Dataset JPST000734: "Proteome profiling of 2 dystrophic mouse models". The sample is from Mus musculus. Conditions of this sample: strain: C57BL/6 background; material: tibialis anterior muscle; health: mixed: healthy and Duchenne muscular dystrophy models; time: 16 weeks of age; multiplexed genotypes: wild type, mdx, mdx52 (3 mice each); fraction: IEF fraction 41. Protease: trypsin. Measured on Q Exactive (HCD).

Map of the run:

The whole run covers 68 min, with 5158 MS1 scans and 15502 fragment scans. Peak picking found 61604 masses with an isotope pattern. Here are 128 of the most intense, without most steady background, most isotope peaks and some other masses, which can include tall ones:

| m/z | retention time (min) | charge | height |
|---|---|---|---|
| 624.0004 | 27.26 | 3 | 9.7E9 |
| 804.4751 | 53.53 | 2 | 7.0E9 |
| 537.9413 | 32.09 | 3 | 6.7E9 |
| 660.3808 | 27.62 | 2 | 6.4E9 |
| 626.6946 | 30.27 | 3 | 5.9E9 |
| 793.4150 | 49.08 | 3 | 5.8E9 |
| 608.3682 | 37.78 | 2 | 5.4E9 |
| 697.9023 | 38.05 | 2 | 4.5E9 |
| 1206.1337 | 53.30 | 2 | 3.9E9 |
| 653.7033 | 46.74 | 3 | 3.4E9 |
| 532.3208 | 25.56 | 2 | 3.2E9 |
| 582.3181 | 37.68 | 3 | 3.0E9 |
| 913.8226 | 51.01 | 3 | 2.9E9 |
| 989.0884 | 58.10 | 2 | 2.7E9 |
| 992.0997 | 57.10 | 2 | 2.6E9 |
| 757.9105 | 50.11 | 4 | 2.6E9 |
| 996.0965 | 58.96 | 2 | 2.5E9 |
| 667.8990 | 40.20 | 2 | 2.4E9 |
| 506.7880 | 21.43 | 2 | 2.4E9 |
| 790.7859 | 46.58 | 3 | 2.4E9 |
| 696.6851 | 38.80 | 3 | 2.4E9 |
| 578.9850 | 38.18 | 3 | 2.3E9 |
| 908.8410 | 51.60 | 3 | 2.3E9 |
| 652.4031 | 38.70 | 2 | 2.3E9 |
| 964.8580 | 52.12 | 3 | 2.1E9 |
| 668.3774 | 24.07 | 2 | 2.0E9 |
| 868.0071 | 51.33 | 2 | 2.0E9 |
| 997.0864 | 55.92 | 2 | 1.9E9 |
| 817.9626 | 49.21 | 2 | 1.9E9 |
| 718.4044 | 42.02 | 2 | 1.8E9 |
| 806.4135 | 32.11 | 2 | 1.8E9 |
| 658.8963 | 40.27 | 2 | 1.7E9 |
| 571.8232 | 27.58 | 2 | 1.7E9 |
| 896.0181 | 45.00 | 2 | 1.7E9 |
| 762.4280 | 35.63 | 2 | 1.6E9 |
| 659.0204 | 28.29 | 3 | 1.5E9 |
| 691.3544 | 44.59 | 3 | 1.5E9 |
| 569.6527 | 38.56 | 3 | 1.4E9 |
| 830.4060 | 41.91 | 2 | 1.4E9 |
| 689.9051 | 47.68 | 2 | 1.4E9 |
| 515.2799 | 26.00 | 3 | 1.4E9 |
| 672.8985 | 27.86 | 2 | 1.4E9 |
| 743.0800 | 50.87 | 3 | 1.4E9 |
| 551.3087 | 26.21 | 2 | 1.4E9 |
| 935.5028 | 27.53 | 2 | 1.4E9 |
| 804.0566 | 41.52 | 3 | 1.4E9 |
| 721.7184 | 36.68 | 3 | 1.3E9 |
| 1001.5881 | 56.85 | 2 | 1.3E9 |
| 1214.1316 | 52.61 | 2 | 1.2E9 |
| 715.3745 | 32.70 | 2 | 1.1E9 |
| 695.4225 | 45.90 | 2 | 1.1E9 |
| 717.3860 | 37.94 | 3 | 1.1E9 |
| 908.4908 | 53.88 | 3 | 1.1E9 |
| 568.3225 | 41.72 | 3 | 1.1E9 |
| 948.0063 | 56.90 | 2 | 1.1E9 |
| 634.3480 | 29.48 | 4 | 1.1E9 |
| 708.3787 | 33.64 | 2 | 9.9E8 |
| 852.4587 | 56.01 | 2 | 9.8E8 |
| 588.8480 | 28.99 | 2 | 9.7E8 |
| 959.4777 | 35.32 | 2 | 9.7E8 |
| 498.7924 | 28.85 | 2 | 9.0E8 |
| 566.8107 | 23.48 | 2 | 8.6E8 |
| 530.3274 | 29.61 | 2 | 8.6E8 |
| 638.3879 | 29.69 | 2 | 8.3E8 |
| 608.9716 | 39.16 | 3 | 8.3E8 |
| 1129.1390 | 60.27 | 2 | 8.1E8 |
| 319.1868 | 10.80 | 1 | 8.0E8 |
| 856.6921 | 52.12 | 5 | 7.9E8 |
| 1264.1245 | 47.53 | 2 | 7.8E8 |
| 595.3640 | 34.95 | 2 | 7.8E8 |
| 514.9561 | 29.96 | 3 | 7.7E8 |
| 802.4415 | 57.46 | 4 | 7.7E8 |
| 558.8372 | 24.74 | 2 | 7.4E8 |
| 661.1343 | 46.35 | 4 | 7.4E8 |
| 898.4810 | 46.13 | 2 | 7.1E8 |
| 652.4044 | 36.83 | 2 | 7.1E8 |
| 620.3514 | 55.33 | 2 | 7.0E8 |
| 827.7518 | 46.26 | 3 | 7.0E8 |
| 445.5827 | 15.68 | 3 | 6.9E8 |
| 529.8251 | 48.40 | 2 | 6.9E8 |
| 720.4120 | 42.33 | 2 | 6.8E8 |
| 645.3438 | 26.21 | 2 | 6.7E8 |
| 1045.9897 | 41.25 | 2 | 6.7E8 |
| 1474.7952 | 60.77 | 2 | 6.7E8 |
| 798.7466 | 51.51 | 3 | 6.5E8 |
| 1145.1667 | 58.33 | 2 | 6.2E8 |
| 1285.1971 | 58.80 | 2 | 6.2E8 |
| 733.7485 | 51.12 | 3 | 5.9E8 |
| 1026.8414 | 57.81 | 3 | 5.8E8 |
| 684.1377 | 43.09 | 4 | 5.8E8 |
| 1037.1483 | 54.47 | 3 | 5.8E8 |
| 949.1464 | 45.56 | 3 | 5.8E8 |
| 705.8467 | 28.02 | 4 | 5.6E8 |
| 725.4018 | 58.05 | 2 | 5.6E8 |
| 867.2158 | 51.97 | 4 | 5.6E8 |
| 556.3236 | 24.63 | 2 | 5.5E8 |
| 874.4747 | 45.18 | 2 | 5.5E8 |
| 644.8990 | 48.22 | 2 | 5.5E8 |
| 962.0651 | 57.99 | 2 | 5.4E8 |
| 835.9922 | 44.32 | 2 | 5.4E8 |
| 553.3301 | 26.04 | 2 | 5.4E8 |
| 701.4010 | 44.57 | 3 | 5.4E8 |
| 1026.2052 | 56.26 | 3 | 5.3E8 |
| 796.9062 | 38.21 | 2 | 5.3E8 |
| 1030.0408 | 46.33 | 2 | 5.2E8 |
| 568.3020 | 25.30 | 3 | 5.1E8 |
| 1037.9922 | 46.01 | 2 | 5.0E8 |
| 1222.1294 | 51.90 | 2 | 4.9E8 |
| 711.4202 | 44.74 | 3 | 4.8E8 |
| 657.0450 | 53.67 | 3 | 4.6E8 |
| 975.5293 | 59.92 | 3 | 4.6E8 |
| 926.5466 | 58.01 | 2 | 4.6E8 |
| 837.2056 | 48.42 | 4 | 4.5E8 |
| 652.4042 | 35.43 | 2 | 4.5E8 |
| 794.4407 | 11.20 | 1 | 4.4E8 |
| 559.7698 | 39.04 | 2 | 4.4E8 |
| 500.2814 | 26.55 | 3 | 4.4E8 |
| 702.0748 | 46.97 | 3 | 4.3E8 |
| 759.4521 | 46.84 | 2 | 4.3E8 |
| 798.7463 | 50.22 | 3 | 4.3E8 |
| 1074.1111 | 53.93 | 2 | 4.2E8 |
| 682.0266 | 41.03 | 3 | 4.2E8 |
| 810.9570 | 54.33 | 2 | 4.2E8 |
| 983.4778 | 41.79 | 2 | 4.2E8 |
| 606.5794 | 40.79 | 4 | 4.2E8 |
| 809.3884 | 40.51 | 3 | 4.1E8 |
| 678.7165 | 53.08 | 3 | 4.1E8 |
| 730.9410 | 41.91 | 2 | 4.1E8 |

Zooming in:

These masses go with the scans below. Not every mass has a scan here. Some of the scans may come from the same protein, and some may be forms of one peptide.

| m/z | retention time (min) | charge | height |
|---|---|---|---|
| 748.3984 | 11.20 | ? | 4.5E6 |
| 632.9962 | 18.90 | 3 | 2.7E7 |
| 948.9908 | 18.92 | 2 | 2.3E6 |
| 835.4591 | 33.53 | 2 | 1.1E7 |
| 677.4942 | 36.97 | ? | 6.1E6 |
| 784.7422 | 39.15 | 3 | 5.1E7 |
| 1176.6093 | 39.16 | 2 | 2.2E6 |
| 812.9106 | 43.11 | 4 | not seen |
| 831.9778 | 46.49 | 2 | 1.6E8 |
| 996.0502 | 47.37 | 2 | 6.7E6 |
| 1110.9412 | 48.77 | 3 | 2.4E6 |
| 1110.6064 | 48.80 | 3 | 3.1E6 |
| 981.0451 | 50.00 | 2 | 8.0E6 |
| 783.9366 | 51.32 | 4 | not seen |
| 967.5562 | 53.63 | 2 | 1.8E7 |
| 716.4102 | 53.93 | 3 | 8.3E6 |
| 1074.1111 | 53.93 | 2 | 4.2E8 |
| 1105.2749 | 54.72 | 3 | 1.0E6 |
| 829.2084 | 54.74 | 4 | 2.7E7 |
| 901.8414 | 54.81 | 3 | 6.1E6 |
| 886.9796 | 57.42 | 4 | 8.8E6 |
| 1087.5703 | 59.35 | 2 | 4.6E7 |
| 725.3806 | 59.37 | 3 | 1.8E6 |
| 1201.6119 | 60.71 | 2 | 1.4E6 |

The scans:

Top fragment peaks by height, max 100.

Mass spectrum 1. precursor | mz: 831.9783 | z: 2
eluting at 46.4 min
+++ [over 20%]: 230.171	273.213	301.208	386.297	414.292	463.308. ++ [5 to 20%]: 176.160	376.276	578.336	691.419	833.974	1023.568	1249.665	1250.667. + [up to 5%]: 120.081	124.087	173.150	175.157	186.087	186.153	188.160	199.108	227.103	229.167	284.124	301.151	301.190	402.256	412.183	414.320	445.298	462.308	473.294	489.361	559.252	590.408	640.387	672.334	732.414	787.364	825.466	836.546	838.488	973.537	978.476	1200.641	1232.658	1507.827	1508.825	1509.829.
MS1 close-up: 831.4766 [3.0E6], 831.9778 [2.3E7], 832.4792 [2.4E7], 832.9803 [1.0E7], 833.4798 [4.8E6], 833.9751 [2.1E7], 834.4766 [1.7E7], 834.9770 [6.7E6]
Proposed sequence: (+229.16)-AIPEGQFIDSK(+229.16) (confidence 0.99)
Ions assigned: imm F (120.08) | int. GQ (186.09) | int. PE-CO (199.11) | int. PE (227.10) | tag ion (230.17) | a1 (273.21) | int. PEG (284.12) | b1 (301.21) | y1 (376.28) | a2 (386.30) | int. PEGQ (412.18) | b2 (414.29) | y2-H2O (445.30) | y2 (463.31) | int. PEGQF (559.25) | y3 (578.34) | b4 (640.39) | int. PEGQFI (672.33) | y4 (691.42) | b6 (825.47) | y5 (838.49) | y7 (1023.57) | b9 (1200.64) | y9 (1249.67) | y9 iso1 (1250.67)

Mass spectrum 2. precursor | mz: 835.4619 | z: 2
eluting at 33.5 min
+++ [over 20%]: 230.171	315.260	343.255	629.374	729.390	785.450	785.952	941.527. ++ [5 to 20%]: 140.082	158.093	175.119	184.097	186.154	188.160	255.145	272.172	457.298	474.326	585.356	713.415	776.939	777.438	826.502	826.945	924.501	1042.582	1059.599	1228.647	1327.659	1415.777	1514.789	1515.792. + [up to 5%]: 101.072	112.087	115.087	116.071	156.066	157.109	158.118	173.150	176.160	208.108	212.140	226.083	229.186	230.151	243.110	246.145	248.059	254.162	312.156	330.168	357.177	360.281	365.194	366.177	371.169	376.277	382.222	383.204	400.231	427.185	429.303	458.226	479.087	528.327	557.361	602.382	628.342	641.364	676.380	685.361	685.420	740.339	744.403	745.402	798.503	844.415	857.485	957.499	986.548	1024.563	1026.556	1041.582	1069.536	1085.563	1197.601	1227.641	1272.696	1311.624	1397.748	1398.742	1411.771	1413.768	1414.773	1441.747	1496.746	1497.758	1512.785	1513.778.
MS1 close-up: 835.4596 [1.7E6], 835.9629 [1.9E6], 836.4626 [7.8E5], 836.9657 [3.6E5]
Proposed sequence: (+229.16)-INQQLDTK(+100.02)QPR (confidence 0.90)
Ions assigned: imm Q (101.07) | imm R-NH3 (112.09) | y1-H2O (157.11) | y1-NH3 (158.09) | y1 (175.12) | tag ion (230.17) | y2-H2O (254.16) | y2-NH3 (255.15) | y2 (272.17) | int. LDT-H2O (312.16) | a1 (315.26) | int. LDT (330.17) | b1 (343.26) | int. QLD (357.18) | y5++ (365.19) | int. NQQ (371.17) | y3-H2O (382.22) | y3-NH3 (383.20) | y3 (400.23) | a2 (429.30) | b2 (457.30) | int. TK(+100.02)Q (458.23) | a3 (557.36) | b3 (585.36) | y4 (628.34) | a4 (685.42) | b4 (713.42) | y5 (729.39) | a5 (798.50) | b5 (826.50) | precursor-NH3++ (826.95) | y6 (844.42) | b6-NH3 (924.50) | b6 (941.53) | y7 (957.50) | b7-H2O (1024.56) | b7 (1042.58) | y8 (1085.56) | y10 (1327.66) | b9 (1398.74)

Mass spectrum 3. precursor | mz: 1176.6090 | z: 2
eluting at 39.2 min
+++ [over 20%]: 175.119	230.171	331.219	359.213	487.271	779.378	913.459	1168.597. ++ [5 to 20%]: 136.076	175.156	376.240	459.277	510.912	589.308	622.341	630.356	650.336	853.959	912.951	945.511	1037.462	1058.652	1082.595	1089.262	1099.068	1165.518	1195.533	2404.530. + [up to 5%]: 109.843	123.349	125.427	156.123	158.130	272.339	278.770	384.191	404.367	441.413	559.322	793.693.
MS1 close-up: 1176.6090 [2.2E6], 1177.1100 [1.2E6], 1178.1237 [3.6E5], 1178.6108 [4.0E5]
Proposed sequence: (+229.16)-EQYEEEQEAK(+229.16)AE(+14.02)LQR (confidence 0.85)
Ions assigned: imm Y (136.08) | y1 (175.12) | tag ion (230.17) | a1 (331.22) | b1 (359.21) | a2 (459.28) | b2 (487.27) | y4 (559.32) | a3 (622.34) | y5 (630.36) | b3 (650.34) | b4 (779.38) | b6 (1037.46) | y7 (1058.65) | b7 (1165.52)

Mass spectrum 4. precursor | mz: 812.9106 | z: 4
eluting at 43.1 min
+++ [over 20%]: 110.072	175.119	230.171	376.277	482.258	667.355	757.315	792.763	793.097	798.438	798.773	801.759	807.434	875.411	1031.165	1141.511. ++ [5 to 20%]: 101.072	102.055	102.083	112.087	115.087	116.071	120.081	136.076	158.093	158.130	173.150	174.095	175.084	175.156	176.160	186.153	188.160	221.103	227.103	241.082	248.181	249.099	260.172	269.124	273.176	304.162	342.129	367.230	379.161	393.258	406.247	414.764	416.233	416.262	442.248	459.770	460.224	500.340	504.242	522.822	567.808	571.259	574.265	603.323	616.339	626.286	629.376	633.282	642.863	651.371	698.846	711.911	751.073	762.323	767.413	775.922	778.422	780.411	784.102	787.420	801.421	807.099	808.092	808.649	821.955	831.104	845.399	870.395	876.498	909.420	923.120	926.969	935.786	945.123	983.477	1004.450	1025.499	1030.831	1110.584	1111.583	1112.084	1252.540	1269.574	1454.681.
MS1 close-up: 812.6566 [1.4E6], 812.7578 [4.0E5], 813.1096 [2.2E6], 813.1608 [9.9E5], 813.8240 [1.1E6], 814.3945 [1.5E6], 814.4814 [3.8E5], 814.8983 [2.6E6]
Proposed sequence: (+229.16)-HDC(+57.02)DLLREQYEEEQEAK(+229.16)AELQR via the M+1 peak (confidence 0.99)
Ions assigned: imm Q (101.07) | imm E (102.06) | imm H (110.07) | imm R-NH3 (112.09) | imm Y (136.08) | y1-NH3 (158.09) | y1 (175.12) | tag ion (230.17) | b1 (367.23) | b4++ (379.16) | y3 (416.26) | b2 (482.26) | int. AK(+229.16)A (500.34) | y7++ (522.82) | y5 (616.34) | y9-NH3++ (642.86) | y9++ (651.37) | b9++ (698.85) | b4 (757.32) | y11++ (780.41) | y18+++ (831.10) | b5 (870.40) | b12++ (909.42) | b6 (983.48)

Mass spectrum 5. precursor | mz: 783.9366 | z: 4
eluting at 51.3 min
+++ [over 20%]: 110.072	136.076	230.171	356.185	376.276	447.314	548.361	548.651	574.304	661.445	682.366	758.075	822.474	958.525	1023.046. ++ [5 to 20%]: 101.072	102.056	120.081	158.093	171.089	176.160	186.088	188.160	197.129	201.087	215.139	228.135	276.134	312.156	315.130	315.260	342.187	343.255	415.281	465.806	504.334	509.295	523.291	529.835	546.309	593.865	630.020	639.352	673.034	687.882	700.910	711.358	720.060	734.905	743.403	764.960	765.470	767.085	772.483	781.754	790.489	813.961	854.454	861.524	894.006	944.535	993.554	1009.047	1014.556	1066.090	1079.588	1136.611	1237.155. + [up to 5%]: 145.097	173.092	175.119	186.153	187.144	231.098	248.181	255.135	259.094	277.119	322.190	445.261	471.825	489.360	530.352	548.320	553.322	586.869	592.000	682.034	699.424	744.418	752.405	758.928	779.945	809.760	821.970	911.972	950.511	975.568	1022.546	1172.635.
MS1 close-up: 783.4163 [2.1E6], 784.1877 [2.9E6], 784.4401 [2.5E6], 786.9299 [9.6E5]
Proposed sequence: (+229.16)-IK(+229.16)ELTERAEDE(+14.02)EEINAELTAK(+229.16) (confidence 0.80); else (+229.16)-IK(+229.16)ELTERAEDEE(+14.02)EINAELTAK(+229.16) (confidence 0.10)
The fragments leave the site open.
Ions assigned for the leading candidate: imm E (102.06) | int. TA-CO (145.10) | int. NA-CO (158.09) | int. TA (173.09) | int. NA (186.09) | int. LT-CO (187.14) | int. LT-H2O (197.13) | int. AE (201.09) | int. LT (215.14) | int. IN (228.14) | tag ion (230.17) | int. TE (231.10) | int. DE(+14.02) (259.09) | int. NAE (315.13) | a1 (315.26) | b1 (343.26) | y1 (376.28) | b3++ (415.28) | y2 (447.31) | b4++ (471.83) | y3-H2O (530.35) | y3 (548.36) | b10+++ (548.65) | b6++ (586.87) | b12+++ (639.35) | y4 (661.45) | b13+++ (682.37) | b14+++ (720.06) | b15+++ (758.08) | b9++ (764.96) | y5-H2O (772.48) | b16+++ (781.75) | y5 (790.49) | b10-NH3++ (813.96) | b10++ (822.47) | y6 (861.52) | b11++ (894.01) | b12++ (958.53) | y7 (975.57) | b13++ (1023.05) | b14++ (1079.59) | b15++ (1136.61)

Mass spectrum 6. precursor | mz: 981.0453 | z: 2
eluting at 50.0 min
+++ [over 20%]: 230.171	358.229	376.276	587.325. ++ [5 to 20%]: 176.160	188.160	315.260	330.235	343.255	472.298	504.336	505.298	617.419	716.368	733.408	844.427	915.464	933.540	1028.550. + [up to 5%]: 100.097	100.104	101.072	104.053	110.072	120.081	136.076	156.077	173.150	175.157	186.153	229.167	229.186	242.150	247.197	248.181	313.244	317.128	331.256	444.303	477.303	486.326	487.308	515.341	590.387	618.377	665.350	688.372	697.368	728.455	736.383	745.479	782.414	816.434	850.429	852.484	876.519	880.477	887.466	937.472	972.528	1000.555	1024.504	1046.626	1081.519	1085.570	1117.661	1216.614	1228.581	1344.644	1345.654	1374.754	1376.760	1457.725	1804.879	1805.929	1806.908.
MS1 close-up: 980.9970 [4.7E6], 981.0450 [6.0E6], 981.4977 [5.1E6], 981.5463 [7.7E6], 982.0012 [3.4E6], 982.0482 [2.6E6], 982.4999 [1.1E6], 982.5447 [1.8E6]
Proposed sequence: (+229.16)-IEDEQALGMQLQK(+229.16) (confidence 0.99)
Ions assigned: imm Q (101.07) | imm M (104.05) | tag ion (230.17) | int. QL (242.15) | a1 (315.26) | int. GMQ (317.13) | b1 (343.26) | y1 (376.28) | a2 (444.30) | b2 (472.30) | y2-H2O (486.33) | y2-NH3 (487.31) | y2 (504.34) | b3 (587.33) | y3 (617.42) | a4 (688.37) | b4 (716.37) | y4-NH3 (728.46) | y4 (745.48) | a5 (816.43) | b5 (844.43) | y5 (876.52) | a6 (887.47) | b6 (915.46) | y6 (933.54) | precursor-NH3++ (972.53) | a7 (1000.56) | b7 (1028.55) | y7 (1046.63) | b8 (1085.57) | y8 (1117.66) | b9 (1216.61) | y10 (1374.75)
Looks chimeric with: (+229.16)-QFLDFGSSNAC(+57.02)EK(+229.16) [z=2] - b2 (505.30) | y3 (665.35) | b4 (733.41) | y4 (736.38) | y5 (850.43) | b5 (880.48) | y8 (1081.52) | y9 (1228.58)

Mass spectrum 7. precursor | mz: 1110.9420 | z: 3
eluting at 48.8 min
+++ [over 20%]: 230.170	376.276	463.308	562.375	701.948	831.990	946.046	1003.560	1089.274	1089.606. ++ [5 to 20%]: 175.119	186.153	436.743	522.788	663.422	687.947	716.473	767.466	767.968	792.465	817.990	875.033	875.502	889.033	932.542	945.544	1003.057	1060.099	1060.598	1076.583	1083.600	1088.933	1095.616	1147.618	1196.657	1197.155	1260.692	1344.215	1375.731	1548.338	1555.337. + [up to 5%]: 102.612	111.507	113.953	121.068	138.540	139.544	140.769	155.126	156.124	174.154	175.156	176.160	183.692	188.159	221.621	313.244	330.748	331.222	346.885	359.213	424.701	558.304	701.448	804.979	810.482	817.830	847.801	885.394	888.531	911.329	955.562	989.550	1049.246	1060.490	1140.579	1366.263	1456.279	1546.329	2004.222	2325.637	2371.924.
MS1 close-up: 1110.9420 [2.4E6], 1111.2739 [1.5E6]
Proposed sequence: (+229.16)-EK(+229.16)SELK(+229.16)MEIDDLASNM(+15.99)ETVSK(+229.16) via the M+1 peak (confidence 0.99)
Ions assigned: tag ion (230.17) | a1 (331.22) | b1 (359.21) | y1 (376.28) | y2 (463.31) | y3 (562.38) | y4 (663.42) | b6++ (701.95) | b2 (716.47) | b7++ (767.47) | b7++ iso1 (767.97) | y5 (792.47) | b8++ (831.99) | y6-CH4SO (875.50) | b9++ (888.53) | b9++ iso1 (889.03) | b4 (932.54) | b10++ (946.05) | y7-CH4SO (989.55) | b11++ (1003.56) | b12++ (1060.10) | b12++ iso1 (1060.60) | y8-CH4SO (1076.58) | precursor-CH4SO+++ (1089.27) | precursor-CH4SO+++ iso1 (1089.61) | b13++ (1095.62) | y8 (1140.58) | y9-CH4SO (1147.62) | y10-CH4SO (1260.69) | y11-CH4SO (1375.73)

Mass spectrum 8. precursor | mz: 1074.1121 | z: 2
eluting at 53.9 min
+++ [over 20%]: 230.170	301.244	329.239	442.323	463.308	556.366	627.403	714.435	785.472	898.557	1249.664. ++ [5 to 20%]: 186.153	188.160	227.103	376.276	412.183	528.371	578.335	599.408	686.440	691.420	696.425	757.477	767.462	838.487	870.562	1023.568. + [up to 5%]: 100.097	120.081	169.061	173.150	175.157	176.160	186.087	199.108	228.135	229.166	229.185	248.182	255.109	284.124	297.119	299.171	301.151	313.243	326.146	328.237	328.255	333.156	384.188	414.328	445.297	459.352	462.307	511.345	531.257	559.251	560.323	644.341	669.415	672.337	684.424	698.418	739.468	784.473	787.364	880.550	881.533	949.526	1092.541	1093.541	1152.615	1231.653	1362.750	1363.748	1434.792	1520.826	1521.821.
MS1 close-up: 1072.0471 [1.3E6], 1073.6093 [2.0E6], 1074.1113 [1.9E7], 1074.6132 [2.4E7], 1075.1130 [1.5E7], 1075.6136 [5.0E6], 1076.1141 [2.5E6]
Relative to scan 1, the neutral mass is about 484.27 Da heavier. The peaks in common include scan 1's y1, y2, y3, y4, y5, y7 and y9. Moved by the same mass: that scan's b1 to 785.47 (b6 here), b2 to 898.56 (b7 here).
Proposed sequence: (+229.16)-VLNASAIPEGQFIDSK(+229.16) (confidence 0.99)
Ions assigned: imm F (120.08) | int. NA (186.09) | int. PE-CO (199.11) | int. PE (227.10) | int. LN (228.14) | tag ion (230.17) | int. PEG (284.12) | int. LNA (299.17) | a1 (301.24) | b1 (329.24) | int. GQF (333.16) | y1 (376.28) | int. PEGQ (412.18) | a2 (414.33) | b2 (442.32) | y2-H2O (445.30) | y2 (463.31) | a3 (528.37) | b3 (556.37) | int. PEGQF (559.25) | y3-H2O (560.32) | y3 (578.34) | a4 (599.41) | b4 (627.40) | int. PEGQFI (672.34) | a5 (686.44) | y4 (691.42) | b5-H2O (696.43) | b5 (714.44) | a6 (757.48) | b6-H2O (767.46) | b6 (785.47) | y5 (838.49) | a7 (870.56) | b7-H2O (880.55) | b7-NH3 (881.53) | b7 (898.56) | y6-NH3 (949.53) | y7 (1023.57) | y8 (1152.62) | y9-H2O (1231.65) | y9 (1249.66) | y10 (1362.75) | y10 iso1 (1363.75) | y12 (1520.83) | y12 iso1 (1521.82)

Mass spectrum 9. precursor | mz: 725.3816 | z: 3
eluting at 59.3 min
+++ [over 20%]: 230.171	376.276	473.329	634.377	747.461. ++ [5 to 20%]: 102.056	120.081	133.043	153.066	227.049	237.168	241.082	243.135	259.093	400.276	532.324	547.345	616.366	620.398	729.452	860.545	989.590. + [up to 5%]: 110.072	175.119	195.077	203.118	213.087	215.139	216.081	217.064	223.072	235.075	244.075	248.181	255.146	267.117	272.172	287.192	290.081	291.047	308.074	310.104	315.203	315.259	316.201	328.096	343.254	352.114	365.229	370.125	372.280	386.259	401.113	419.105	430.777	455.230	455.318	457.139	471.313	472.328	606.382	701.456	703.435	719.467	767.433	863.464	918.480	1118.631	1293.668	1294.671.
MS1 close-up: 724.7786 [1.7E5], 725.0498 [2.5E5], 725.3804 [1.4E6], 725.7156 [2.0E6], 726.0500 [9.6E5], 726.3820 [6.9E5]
Proposed sequence: (+229.16)-GIFSILEEEC(+57.02)M(+15.99)FPK(+229.16) (confidence 0.99)
Ions assigned: imm E (102.06) | imm F (120.08) | imm C(cam) (133.04) | int. LE-CO (215.14) | tag ion (230.17) | y2++ (237.17) | int. EE-H2O (241.08) | int. LE (243.14) | int. EE (259.09) | b1 (287.19) | int. EC(+57.02) (290.08) | int. C(+57.02)M(+15.99) (308.07) | a2 (372.28) | y1 (376.28) | b2 (400.28) | y2-H2O (455.32) | y2 (473.33) | b3 (547.35) | a4 (606.38) | b4-H2O (616.37) | y3 (620.40) | b4 (634.38) | y4-CH4SO (703.44) | a5 (719.47) | b5-H2O (729.45) | b5 (747.46) | y4 (767.43) | b6 (860.55) | y5-CH4SO (863.46) | b7 (989.59) | b8 (1118.63)

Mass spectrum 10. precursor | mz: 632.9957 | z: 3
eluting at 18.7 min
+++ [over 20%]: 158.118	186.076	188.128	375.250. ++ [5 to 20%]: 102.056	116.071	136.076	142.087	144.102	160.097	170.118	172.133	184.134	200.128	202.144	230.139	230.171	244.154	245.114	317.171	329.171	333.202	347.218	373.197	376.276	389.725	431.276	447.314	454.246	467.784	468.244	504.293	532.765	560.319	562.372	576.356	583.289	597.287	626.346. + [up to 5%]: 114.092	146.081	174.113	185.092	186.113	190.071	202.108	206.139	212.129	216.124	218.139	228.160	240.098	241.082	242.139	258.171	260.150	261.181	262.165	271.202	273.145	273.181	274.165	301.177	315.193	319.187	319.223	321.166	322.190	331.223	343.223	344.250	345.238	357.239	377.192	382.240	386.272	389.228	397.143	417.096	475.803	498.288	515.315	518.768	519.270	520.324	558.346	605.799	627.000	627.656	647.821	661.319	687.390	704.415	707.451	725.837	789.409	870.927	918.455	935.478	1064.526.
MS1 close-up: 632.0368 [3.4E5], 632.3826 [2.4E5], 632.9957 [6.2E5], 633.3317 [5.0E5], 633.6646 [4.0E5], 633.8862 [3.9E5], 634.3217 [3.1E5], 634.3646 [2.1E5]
Proposed sequence: (+229.16)-REQYEEEQEAK(+229.16) (confidence 0.99)
Ions assigned: imm E (102.06) | imm Y (136.08) | tag ion (230.17) | b3++ (322.19) | y1 (376.28) | b1 (386.27) | y2 (447.31) | b5++ (468.24) | b2-NH3 (498.29) | b2 (515.32) | b6++ (532.77) | y3-H2O (558.35) | y3 (576.36) | b7++ (597.29) | b3-NH3 (626.35) | b8++ (661.32) | y4-NH3 (687.39) | y4 (704.42) | b9++ (725.84) | b4-NH3 (789.41) | b5-NH3 (918.46) | b5 (935.48) | b6 (1064.53)

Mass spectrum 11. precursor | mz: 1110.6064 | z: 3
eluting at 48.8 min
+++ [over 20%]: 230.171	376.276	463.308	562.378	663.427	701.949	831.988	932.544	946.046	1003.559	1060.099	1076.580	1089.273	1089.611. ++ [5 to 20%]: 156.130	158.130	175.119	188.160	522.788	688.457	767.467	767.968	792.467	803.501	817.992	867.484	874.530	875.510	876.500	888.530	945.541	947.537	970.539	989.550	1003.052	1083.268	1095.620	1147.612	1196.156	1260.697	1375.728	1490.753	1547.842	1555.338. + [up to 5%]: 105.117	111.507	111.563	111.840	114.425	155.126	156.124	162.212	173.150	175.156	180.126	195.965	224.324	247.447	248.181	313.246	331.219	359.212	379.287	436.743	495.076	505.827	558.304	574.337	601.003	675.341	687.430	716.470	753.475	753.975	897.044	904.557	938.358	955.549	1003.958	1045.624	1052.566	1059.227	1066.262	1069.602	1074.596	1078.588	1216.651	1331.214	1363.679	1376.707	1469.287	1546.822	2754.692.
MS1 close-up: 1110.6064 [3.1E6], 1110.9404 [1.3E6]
Proposed sequence: (+229.16)-EK(+229.16)SELK(+229.16)MEIDDLASNM(+15.99)ETVSK(+229.16) (confidence 0.99)
Ions assigned: y1-NH3++ (180.13) | tag ion (230.17) | a1 (331.22) | b1 (359.21) | y1 (376.28) | y2 (463.31) | y3 (562.38) | int. K(+229.16)SE (574.34) | y4 (663.43) | b6++ (701.95) | b2 (716.47) | b7++ (767.47) | b7++ iso1 (767.97) | y5 (792.47) | b3 (803.50) | b8++ (831.99) | y6-CH4SO (875.51) | b9++ (888.53) | b4 (932.54) | b10++ (946.05) | y7-CH4SO (989.55) | b11++ (1003.56) | b5 (1045.62) | b12++ (1060.10) | y8-CH4SO (1076.58) | precursor-CH4SO+++ (1089.27) | precursor-CH4SO+++ iso1 (1089.61) | b13++ (1095.62) | y9-CH4SO (1147.61) | b15++ (1196.16) | y10-CH4SO (1260.70) | y11-CH4SO (1375.73) | y12-CH4SO (1490.75)

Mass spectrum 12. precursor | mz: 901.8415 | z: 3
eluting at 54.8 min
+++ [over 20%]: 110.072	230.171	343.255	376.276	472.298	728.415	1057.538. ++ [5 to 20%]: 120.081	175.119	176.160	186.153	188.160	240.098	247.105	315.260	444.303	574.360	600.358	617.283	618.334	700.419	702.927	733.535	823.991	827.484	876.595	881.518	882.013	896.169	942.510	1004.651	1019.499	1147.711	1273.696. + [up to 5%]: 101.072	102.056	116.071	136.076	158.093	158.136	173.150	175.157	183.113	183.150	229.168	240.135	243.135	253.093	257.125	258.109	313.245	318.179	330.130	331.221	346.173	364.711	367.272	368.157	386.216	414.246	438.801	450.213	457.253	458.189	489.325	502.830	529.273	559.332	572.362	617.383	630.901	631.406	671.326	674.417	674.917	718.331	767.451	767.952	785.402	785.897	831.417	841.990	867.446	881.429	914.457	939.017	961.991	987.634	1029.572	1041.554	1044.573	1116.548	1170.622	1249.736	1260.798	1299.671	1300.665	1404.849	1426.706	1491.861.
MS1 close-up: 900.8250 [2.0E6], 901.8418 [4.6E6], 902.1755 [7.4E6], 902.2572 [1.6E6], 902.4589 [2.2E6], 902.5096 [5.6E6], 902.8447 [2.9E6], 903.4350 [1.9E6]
Proposed sequence: (+229.16)-LEQQVDDLEGSLE(+14.02)QE(+14.02)K(+229.16)K(+229.16) (confidence 0.90)
Ions assigned: imm Q (101.07) | imm E (102.06) | tag ion (230.17) | int. EQ-H2O (240.10) | int. LE (243.14) | int. QQ (257.13) | int. EQ (258.11) | a1 (315.26) | int. VDD (330.13) | b1 (343.26) | y2++ (367.27) | y1 (376.28) | y3++ (438.80) | a2 (444.30) | int. QVDD (458.19) | b2 (472.30) | y4++ (502.83) | a3 (572.36) | y5++ (574.36) | b3 (600.36) | y6++ (630.90) | y6++ iso1 (631.41) | y7++ (674.42) | a4 (700.42) | y8++ (702.93) | b4 (728.42) | y2 (733.54) | y9++ (767.45) | y9++ iso1 (767.95) | y10++ (823.99) | b5 (827.48) | y3 (876.60) | precursor-NH3+++ (896.17) | y12++ (939.02) | b6 (942.51) | y4-NH3 (987.63) | y4 (1004.65) | b7 (1057.54) | y5 (1147.71) | b8 (1170.62) | y6 (1260.80) | b9 (1299.67) | b9 iso1 (1300.67) | y8 (1404.85)

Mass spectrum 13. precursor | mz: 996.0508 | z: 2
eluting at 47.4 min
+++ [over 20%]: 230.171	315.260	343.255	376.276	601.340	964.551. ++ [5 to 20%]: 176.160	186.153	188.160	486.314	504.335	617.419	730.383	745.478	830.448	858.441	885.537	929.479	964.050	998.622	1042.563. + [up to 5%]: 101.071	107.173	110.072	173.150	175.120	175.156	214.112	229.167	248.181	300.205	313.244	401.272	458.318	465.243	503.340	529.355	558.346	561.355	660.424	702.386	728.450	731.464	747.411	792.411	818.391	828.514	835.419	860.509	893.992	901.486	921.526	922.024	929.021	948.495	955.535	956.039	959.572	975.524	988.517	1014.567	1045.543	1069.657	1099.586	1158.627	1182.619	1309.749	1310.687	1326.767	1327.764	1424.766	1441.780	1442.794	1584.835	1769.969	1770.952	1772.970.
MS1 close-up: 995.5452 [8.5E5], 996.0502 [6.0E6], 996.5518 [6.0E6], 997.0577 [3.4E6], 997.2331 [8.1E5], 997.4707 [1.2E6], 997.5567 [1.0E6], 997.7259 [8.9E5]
Relative to scan 6, the neutral mass is about 30.01 Da heavier. Recurring here: that scan's b1, y1, y2, y3 and y4.
Proposed sequence: (+229.16)-IE(+14.02)DEQALGM(+15.99)QLQK(+229.16) (confidence 0.90)
Ions assigned: imm Q (101.07) | tag ion (230.17) | a1 (315.26) | b1 (343.26) | y1 (376.28) | a2 (458.32) | b2 (486.31) | y2 (504.34) | b3 (601.34) | y3 (617.42) | a4 (702.39) | y4-NH3 (728.45) | b4 (730.38) | y4 (745.48) | y5-CH4SO (828.51) | a5 (830.45) | b5 (858.44) | y6-CH4SO (885.54) | a6 (901.49) | b6 (929.48) | precursor-CH4SO++ (964.05) | precursor-CH4SO++ iso1 (964.55) | y7-CH4SO (998.62) | a7 (1014.57) | b7 (1042.56) | y8-CH4SO (1069.66) | b8 (1099.59) | b9-CH4SO (1182.62) | b10-CH4SO (1310.69) | y10-CH4SO (1326.77) | y10-CH4SO iso1 (1327.76) | y11-CH4SO (1441.78) | y11-CH4SO iso1 (1442.79) | y12-CH4SO (1584.84)

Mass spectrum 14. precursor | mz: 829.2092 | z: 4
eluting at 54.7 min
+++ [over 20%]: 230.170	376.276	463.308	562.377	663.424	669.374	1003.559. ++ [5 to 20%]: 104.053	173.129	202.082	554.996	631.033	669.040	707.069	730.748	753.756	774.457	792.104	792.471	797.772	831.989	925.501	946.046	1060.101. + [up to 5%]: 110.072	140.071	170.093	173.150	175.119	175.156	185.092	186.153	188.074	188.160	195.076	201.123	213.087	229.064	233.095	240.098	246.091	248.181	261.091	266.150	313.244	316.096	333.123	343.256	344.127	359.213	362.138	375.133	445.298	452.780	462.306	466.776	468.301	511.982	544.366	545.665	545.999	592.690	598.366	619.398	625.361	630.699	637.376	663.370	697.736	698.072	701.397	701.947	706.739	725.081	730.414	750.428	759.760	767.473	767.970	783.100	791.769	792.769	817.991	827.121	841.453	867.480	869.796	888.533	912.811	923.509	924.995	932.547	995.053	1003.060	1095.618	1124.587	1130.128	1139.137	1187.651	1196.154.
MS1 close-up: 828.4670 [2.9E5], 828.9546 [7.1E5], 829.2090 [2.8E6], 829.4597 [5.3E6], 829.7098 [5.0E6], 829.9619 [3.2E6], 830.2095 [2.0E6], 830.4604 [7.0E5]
Compared with scan 11, the neutral mass is about 15.99 Da lighter. Recurring here: scan 11's b12++, b13++, b15++, y1, y2, y3, y4 and y5.
Proposed sequence: (+229.16)-EK(+229.16)SELK(+229.16)MEIDDLASNMETVSK(+229.16) (confidence 0.99)
Ions assigned: imm M (104.05) | int. TV-CO (173.13) | int. TV (201.12) | int. SN (202.08) | tag ion (230.17) | int. ME-CO (233.10) | int. NM (246.09) | int. ME (261.09) | int. SNM (333.12) | int. MET-H2O (344.13) | b1 (359.21) | int. MET (362.14) | int. NME (375.13) | y1 (376.28) | y2-H2O (445.30) | y2 (463.31) | b4++ (466.78) | b6+++ (468.30) | b7+++ (511.98) | y3-H2O (544.37) | b8+++ (555.00) | y3 (562.38) | b9+++ (592.69) | b10+++ (631.03) | y4 (663.42) | b11+++ (669.37) | b6++ (701.95) | b12+++ (707.07) | b13+++ (730.75) | b14+++ (759.76) | b7++ (767.47) | b7++ iso1 (767.97) | y5-H2O (774.46) | y5 (792.47) | b15+++ (797.77) | b8++ (831.99) | b16+++ (841.45) | b9++ (888.53) | y6 (923.51) | b4 (932.55) | b10++ (946.05) | b11-NH3++ (995.05) | b11++ (1003.56) | b12++ (1060.10) | b13++ (1095.62) | y8 (1124.59) | b14-H2O++ (1130.13) | b14++ (1139.14) | b15-NH3++ (1187.65) | b15++ (1196.15)

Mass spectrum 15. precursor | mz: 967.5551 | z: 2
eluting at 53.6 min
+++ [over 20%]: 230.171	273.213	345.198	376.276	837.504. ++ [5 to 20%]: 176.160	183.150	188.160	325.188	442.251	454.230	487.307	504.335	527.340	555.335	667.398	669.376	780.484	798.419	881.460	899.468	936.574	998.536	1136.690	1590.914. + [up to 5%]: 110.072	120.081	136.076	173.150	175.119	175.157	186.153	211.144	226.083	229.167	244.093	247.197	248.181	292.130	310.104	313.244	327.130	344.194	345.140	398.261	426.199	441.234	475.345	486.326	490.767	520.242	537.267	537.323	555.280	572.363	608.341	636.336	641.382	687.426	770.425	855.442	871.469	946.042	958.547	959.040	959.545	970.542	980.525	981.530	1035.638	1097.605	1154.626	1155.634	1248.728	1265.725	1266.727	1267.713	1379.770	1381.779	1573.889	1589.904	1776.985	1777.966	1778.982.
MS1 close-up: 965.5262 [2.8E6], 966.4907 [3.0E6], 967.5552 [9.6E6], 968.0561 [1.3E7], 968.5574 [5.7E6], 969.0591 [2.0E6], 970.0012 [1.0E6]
Proposed sequence: (+229.16)-DPLNETVVGLYQK(+229.16) (confidence 0.99)
Ions assigned: imm Y (136.08) | int. PL-CO (183.15) | int. PL (211.14) | int. NE-H2O (226.08) | tag ion (230.17) | int. NE (244.09) | int. YQ (292.13) | int. PLN (325.19) | int. NET-H2O (327.13) | int. NET (345.14) | b1 (345.20) | y1 (376.28) | b2 (442.25) | int. PLNE (454.23) | y2-H2O (486.33) | y2-NH3 (487.31) | y2 (504.34) | a3 (527.34) | b3-H2O (537.32) | int. PLNET (555.28) | b3 (555.34) | a4 (641.38) | y3 (667.40) | b4 (669.38) | a5 (770.43) | y4 (780.48) | b5 (798.42) | y5 (837.50) | a6 (871.47) | b6-H2O (881.46) | b6 (899.47) | y6 (936.57) | precursor-H2O++ (958.55) | precursor-NH3++ (959.04) | precursor-NH3++ iso1 (959.55) | a7 (970.54) | b7-H2O (980.53) | b7-H2O iso1 (981.53) | b7 (998.54) | y7 (1035.64) | b8 (1097.61) | y8 (1136.69) | b9 (1154.63) | b9 iso1 (1155.63) | y9 (1265.73) | y9 iso1 (1266.73) | b10 (1267.71) | y10 (1379.77) | y12 (1589.90)

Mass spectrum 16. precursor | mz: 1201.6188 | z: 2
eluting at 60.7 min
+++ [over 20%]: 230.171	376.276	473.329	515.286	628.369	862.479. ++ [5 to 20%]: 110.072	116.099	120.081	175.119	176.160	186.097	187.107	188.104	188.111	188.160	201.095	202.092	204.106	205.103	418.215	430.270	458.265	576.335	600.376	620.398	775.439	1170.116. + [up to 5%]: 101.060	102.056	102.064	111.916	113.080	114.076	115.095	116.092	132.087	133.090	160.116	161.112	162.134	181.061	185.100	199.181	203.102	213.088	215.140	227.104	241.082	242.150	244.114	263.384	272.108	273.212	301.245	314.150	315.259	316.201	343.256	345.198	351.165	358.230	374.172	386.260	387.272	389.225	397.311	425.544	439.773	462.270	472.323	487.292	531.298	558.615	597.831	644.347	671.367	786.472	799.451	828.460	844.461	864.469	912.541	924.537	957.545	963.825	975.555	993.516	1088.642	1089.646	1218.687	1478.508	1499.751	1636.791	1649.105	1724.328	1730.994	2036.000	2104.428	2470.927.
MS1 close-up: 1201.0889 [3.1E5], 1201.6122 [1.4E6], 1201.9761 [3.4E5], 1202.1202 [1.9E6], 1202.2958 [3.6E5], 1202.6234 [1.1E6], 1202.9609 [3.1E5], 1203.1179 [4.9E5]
Relative to scan 9, this peptide measures about 228.10 Da heavier. The peaks in common include that scan's y1, y2 and y3. Shifted by that mass: scan 9's b1 to 515.29 (b3 here), b2 to 628.37 (b4 here), b3 to 775.44 (b5 here), b4 to 862.48 (b6 here), b5 to 975.56 (b7 here).
Proposed sequence: (+229.16)-PMGIFSILEEEC(+57.02)M(+15.99)FPK(+229.16) (confidence 0.99)
Ions assigned: imm E (102.06) | imm F (120.08) | tag ion (230.17) | y1 (376.28) | a2 (430.27) | b2 (458.27) | y2 (473.33) | a3 (487.29) | b3 (515.29) | a4 (600.38) | y3 (620.40) | b4 (628.37) | b5 (775.44) | b6-H2O (844.46) | b6 (862.48) | b7-H2O (957.55) | b7 (975.56) | b8 (1088.64) | b8 iso1 (1089.65)

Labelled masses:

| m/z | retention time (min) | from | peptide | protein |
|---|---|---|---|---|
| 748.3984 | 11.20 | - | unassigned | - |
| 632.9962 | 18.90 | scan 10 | (+229.16)-REQYEEEQEAK(+229.16) | Myh4 (or a close relative) |
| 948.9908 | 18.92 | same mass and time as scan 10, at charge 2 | (+229.16)-REQYEEEQEAK(+229.16) | Myh4 (or a close relative) |
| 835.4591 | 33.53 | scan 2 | (+229.16)-INQQLDTK(+100.02)QPR | Myh4 (or a close relative) |
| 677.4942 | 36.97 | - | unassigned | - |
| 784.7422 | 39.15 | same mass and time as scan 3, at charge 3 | (+229.16)-EQYEEEQEAK(+229.16)AE(+14.02)LQR | Myh4 (or a close relative) |
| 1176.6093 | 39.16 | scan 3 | (+229.16)-EQYEEEQEAK(+229.16)AE(+14.02)LQR | Myh4 (or a close relative) |
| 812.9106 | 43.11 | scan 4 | (+229.16)-HDC(+57.02)DLLREQYEEEQEAK(+229.16)AELQR via the M+1 peak | Myh4 (or a close relative) |
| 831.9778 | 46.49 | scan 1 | (+229.16)-AIPEGQFIDSK(+229.16) | Myh4 (or a close relative) |
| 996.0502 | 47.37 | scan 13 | (+229.16)-IE(+14.02)DEQALGM(+15.99)QLQK(+229.16) | Myh4 (or a close relative) |
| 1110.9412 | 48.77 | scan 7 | (+229.16)-EK(+229.16)SELK(+229.16)MEIDDLASNM(+15.99)ETVSK(+229.16) via the M+1 peak | Myh4 |
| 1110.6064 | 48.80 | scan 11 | (+229.16)-EK(+229.16)SELK(+229.16)MEIDDLASNM(+15.99)ETVSK(+229.16) | Myh4 |
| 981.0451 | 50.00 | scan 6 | (+229.16)-IEDEQALGMQLQK(+229.16) | Myh4 (or a close relative) |
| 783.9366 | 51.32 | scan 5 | (+229.16)-IK(+229.16)ELTERAEDE(+14.02)EEINAELTAK(+229.16) (site uncertain) | Myh4 |
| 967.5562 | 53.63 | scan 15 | (+229.16)-DPLNETVVGLYQK(+229.16) | Myh4 (or a close relative) |
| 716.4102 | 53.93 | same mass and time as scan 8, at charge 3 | (+229.16)-VLNASAIPEGQFIDSK(+229.16) | Myh4 (or a close relative) |
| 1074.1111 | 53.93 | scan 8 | (+229.16)-VLNASAIPEGQFIDSK(+229.16) | Myh4 (or a close relative) |
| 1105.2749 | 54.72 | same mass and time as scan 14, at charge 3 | (+229.16)-EK(+229.16)SELK(+229.16)MEIDDLASNMETVSK(+229.16) | Myh4 |
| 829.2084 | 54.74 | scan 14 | (+229.16)-EK(+229.16)SELK(+229.16)MEIDDLASNMETVSK(+229.16) | Myh4 |
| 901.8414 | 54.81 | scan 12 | (+229.16)-LEQQVDDLEGSLE(+14.02)QE(+14.02)K(+229.16)K(+229.16) | Myh4 (or a close relative) |
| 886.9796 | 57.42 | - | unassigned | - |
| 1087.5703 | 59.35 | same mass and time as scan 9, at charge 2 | (+229.16)-GIFSILEEEC(+57.02)M(+15.99)FPK(+229.16) | Myh4 (or a close relative) |
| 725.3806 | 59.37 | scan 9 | (+229.16)-GIFSILEEEC(+57.02)M(+15.99)FPK(+229.16) | Myh4 (or a close relative) |
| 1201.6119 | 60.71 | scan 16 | (+229.16)-PMGIFSILEEEC(+57.02)M(+15.99)FPK(+229.16) | Myh4 (or a close relative) |

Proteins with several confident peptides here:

- Scans 1, 2, 3, 4, 5, 6, 7, 8, 9, 10, 11, 12, 13, 14, 15 and 16: 13 peptides of Myosin-4 (Myh4, Q5SX39). These scans cover residues 446-456, 530-545, 602-614, 728-743, 923-943, 1031-1047, 1098-1110, 1224-1244 and 1342-1363 of its 1939 residues. 11 of the peptides could also come from a close relative.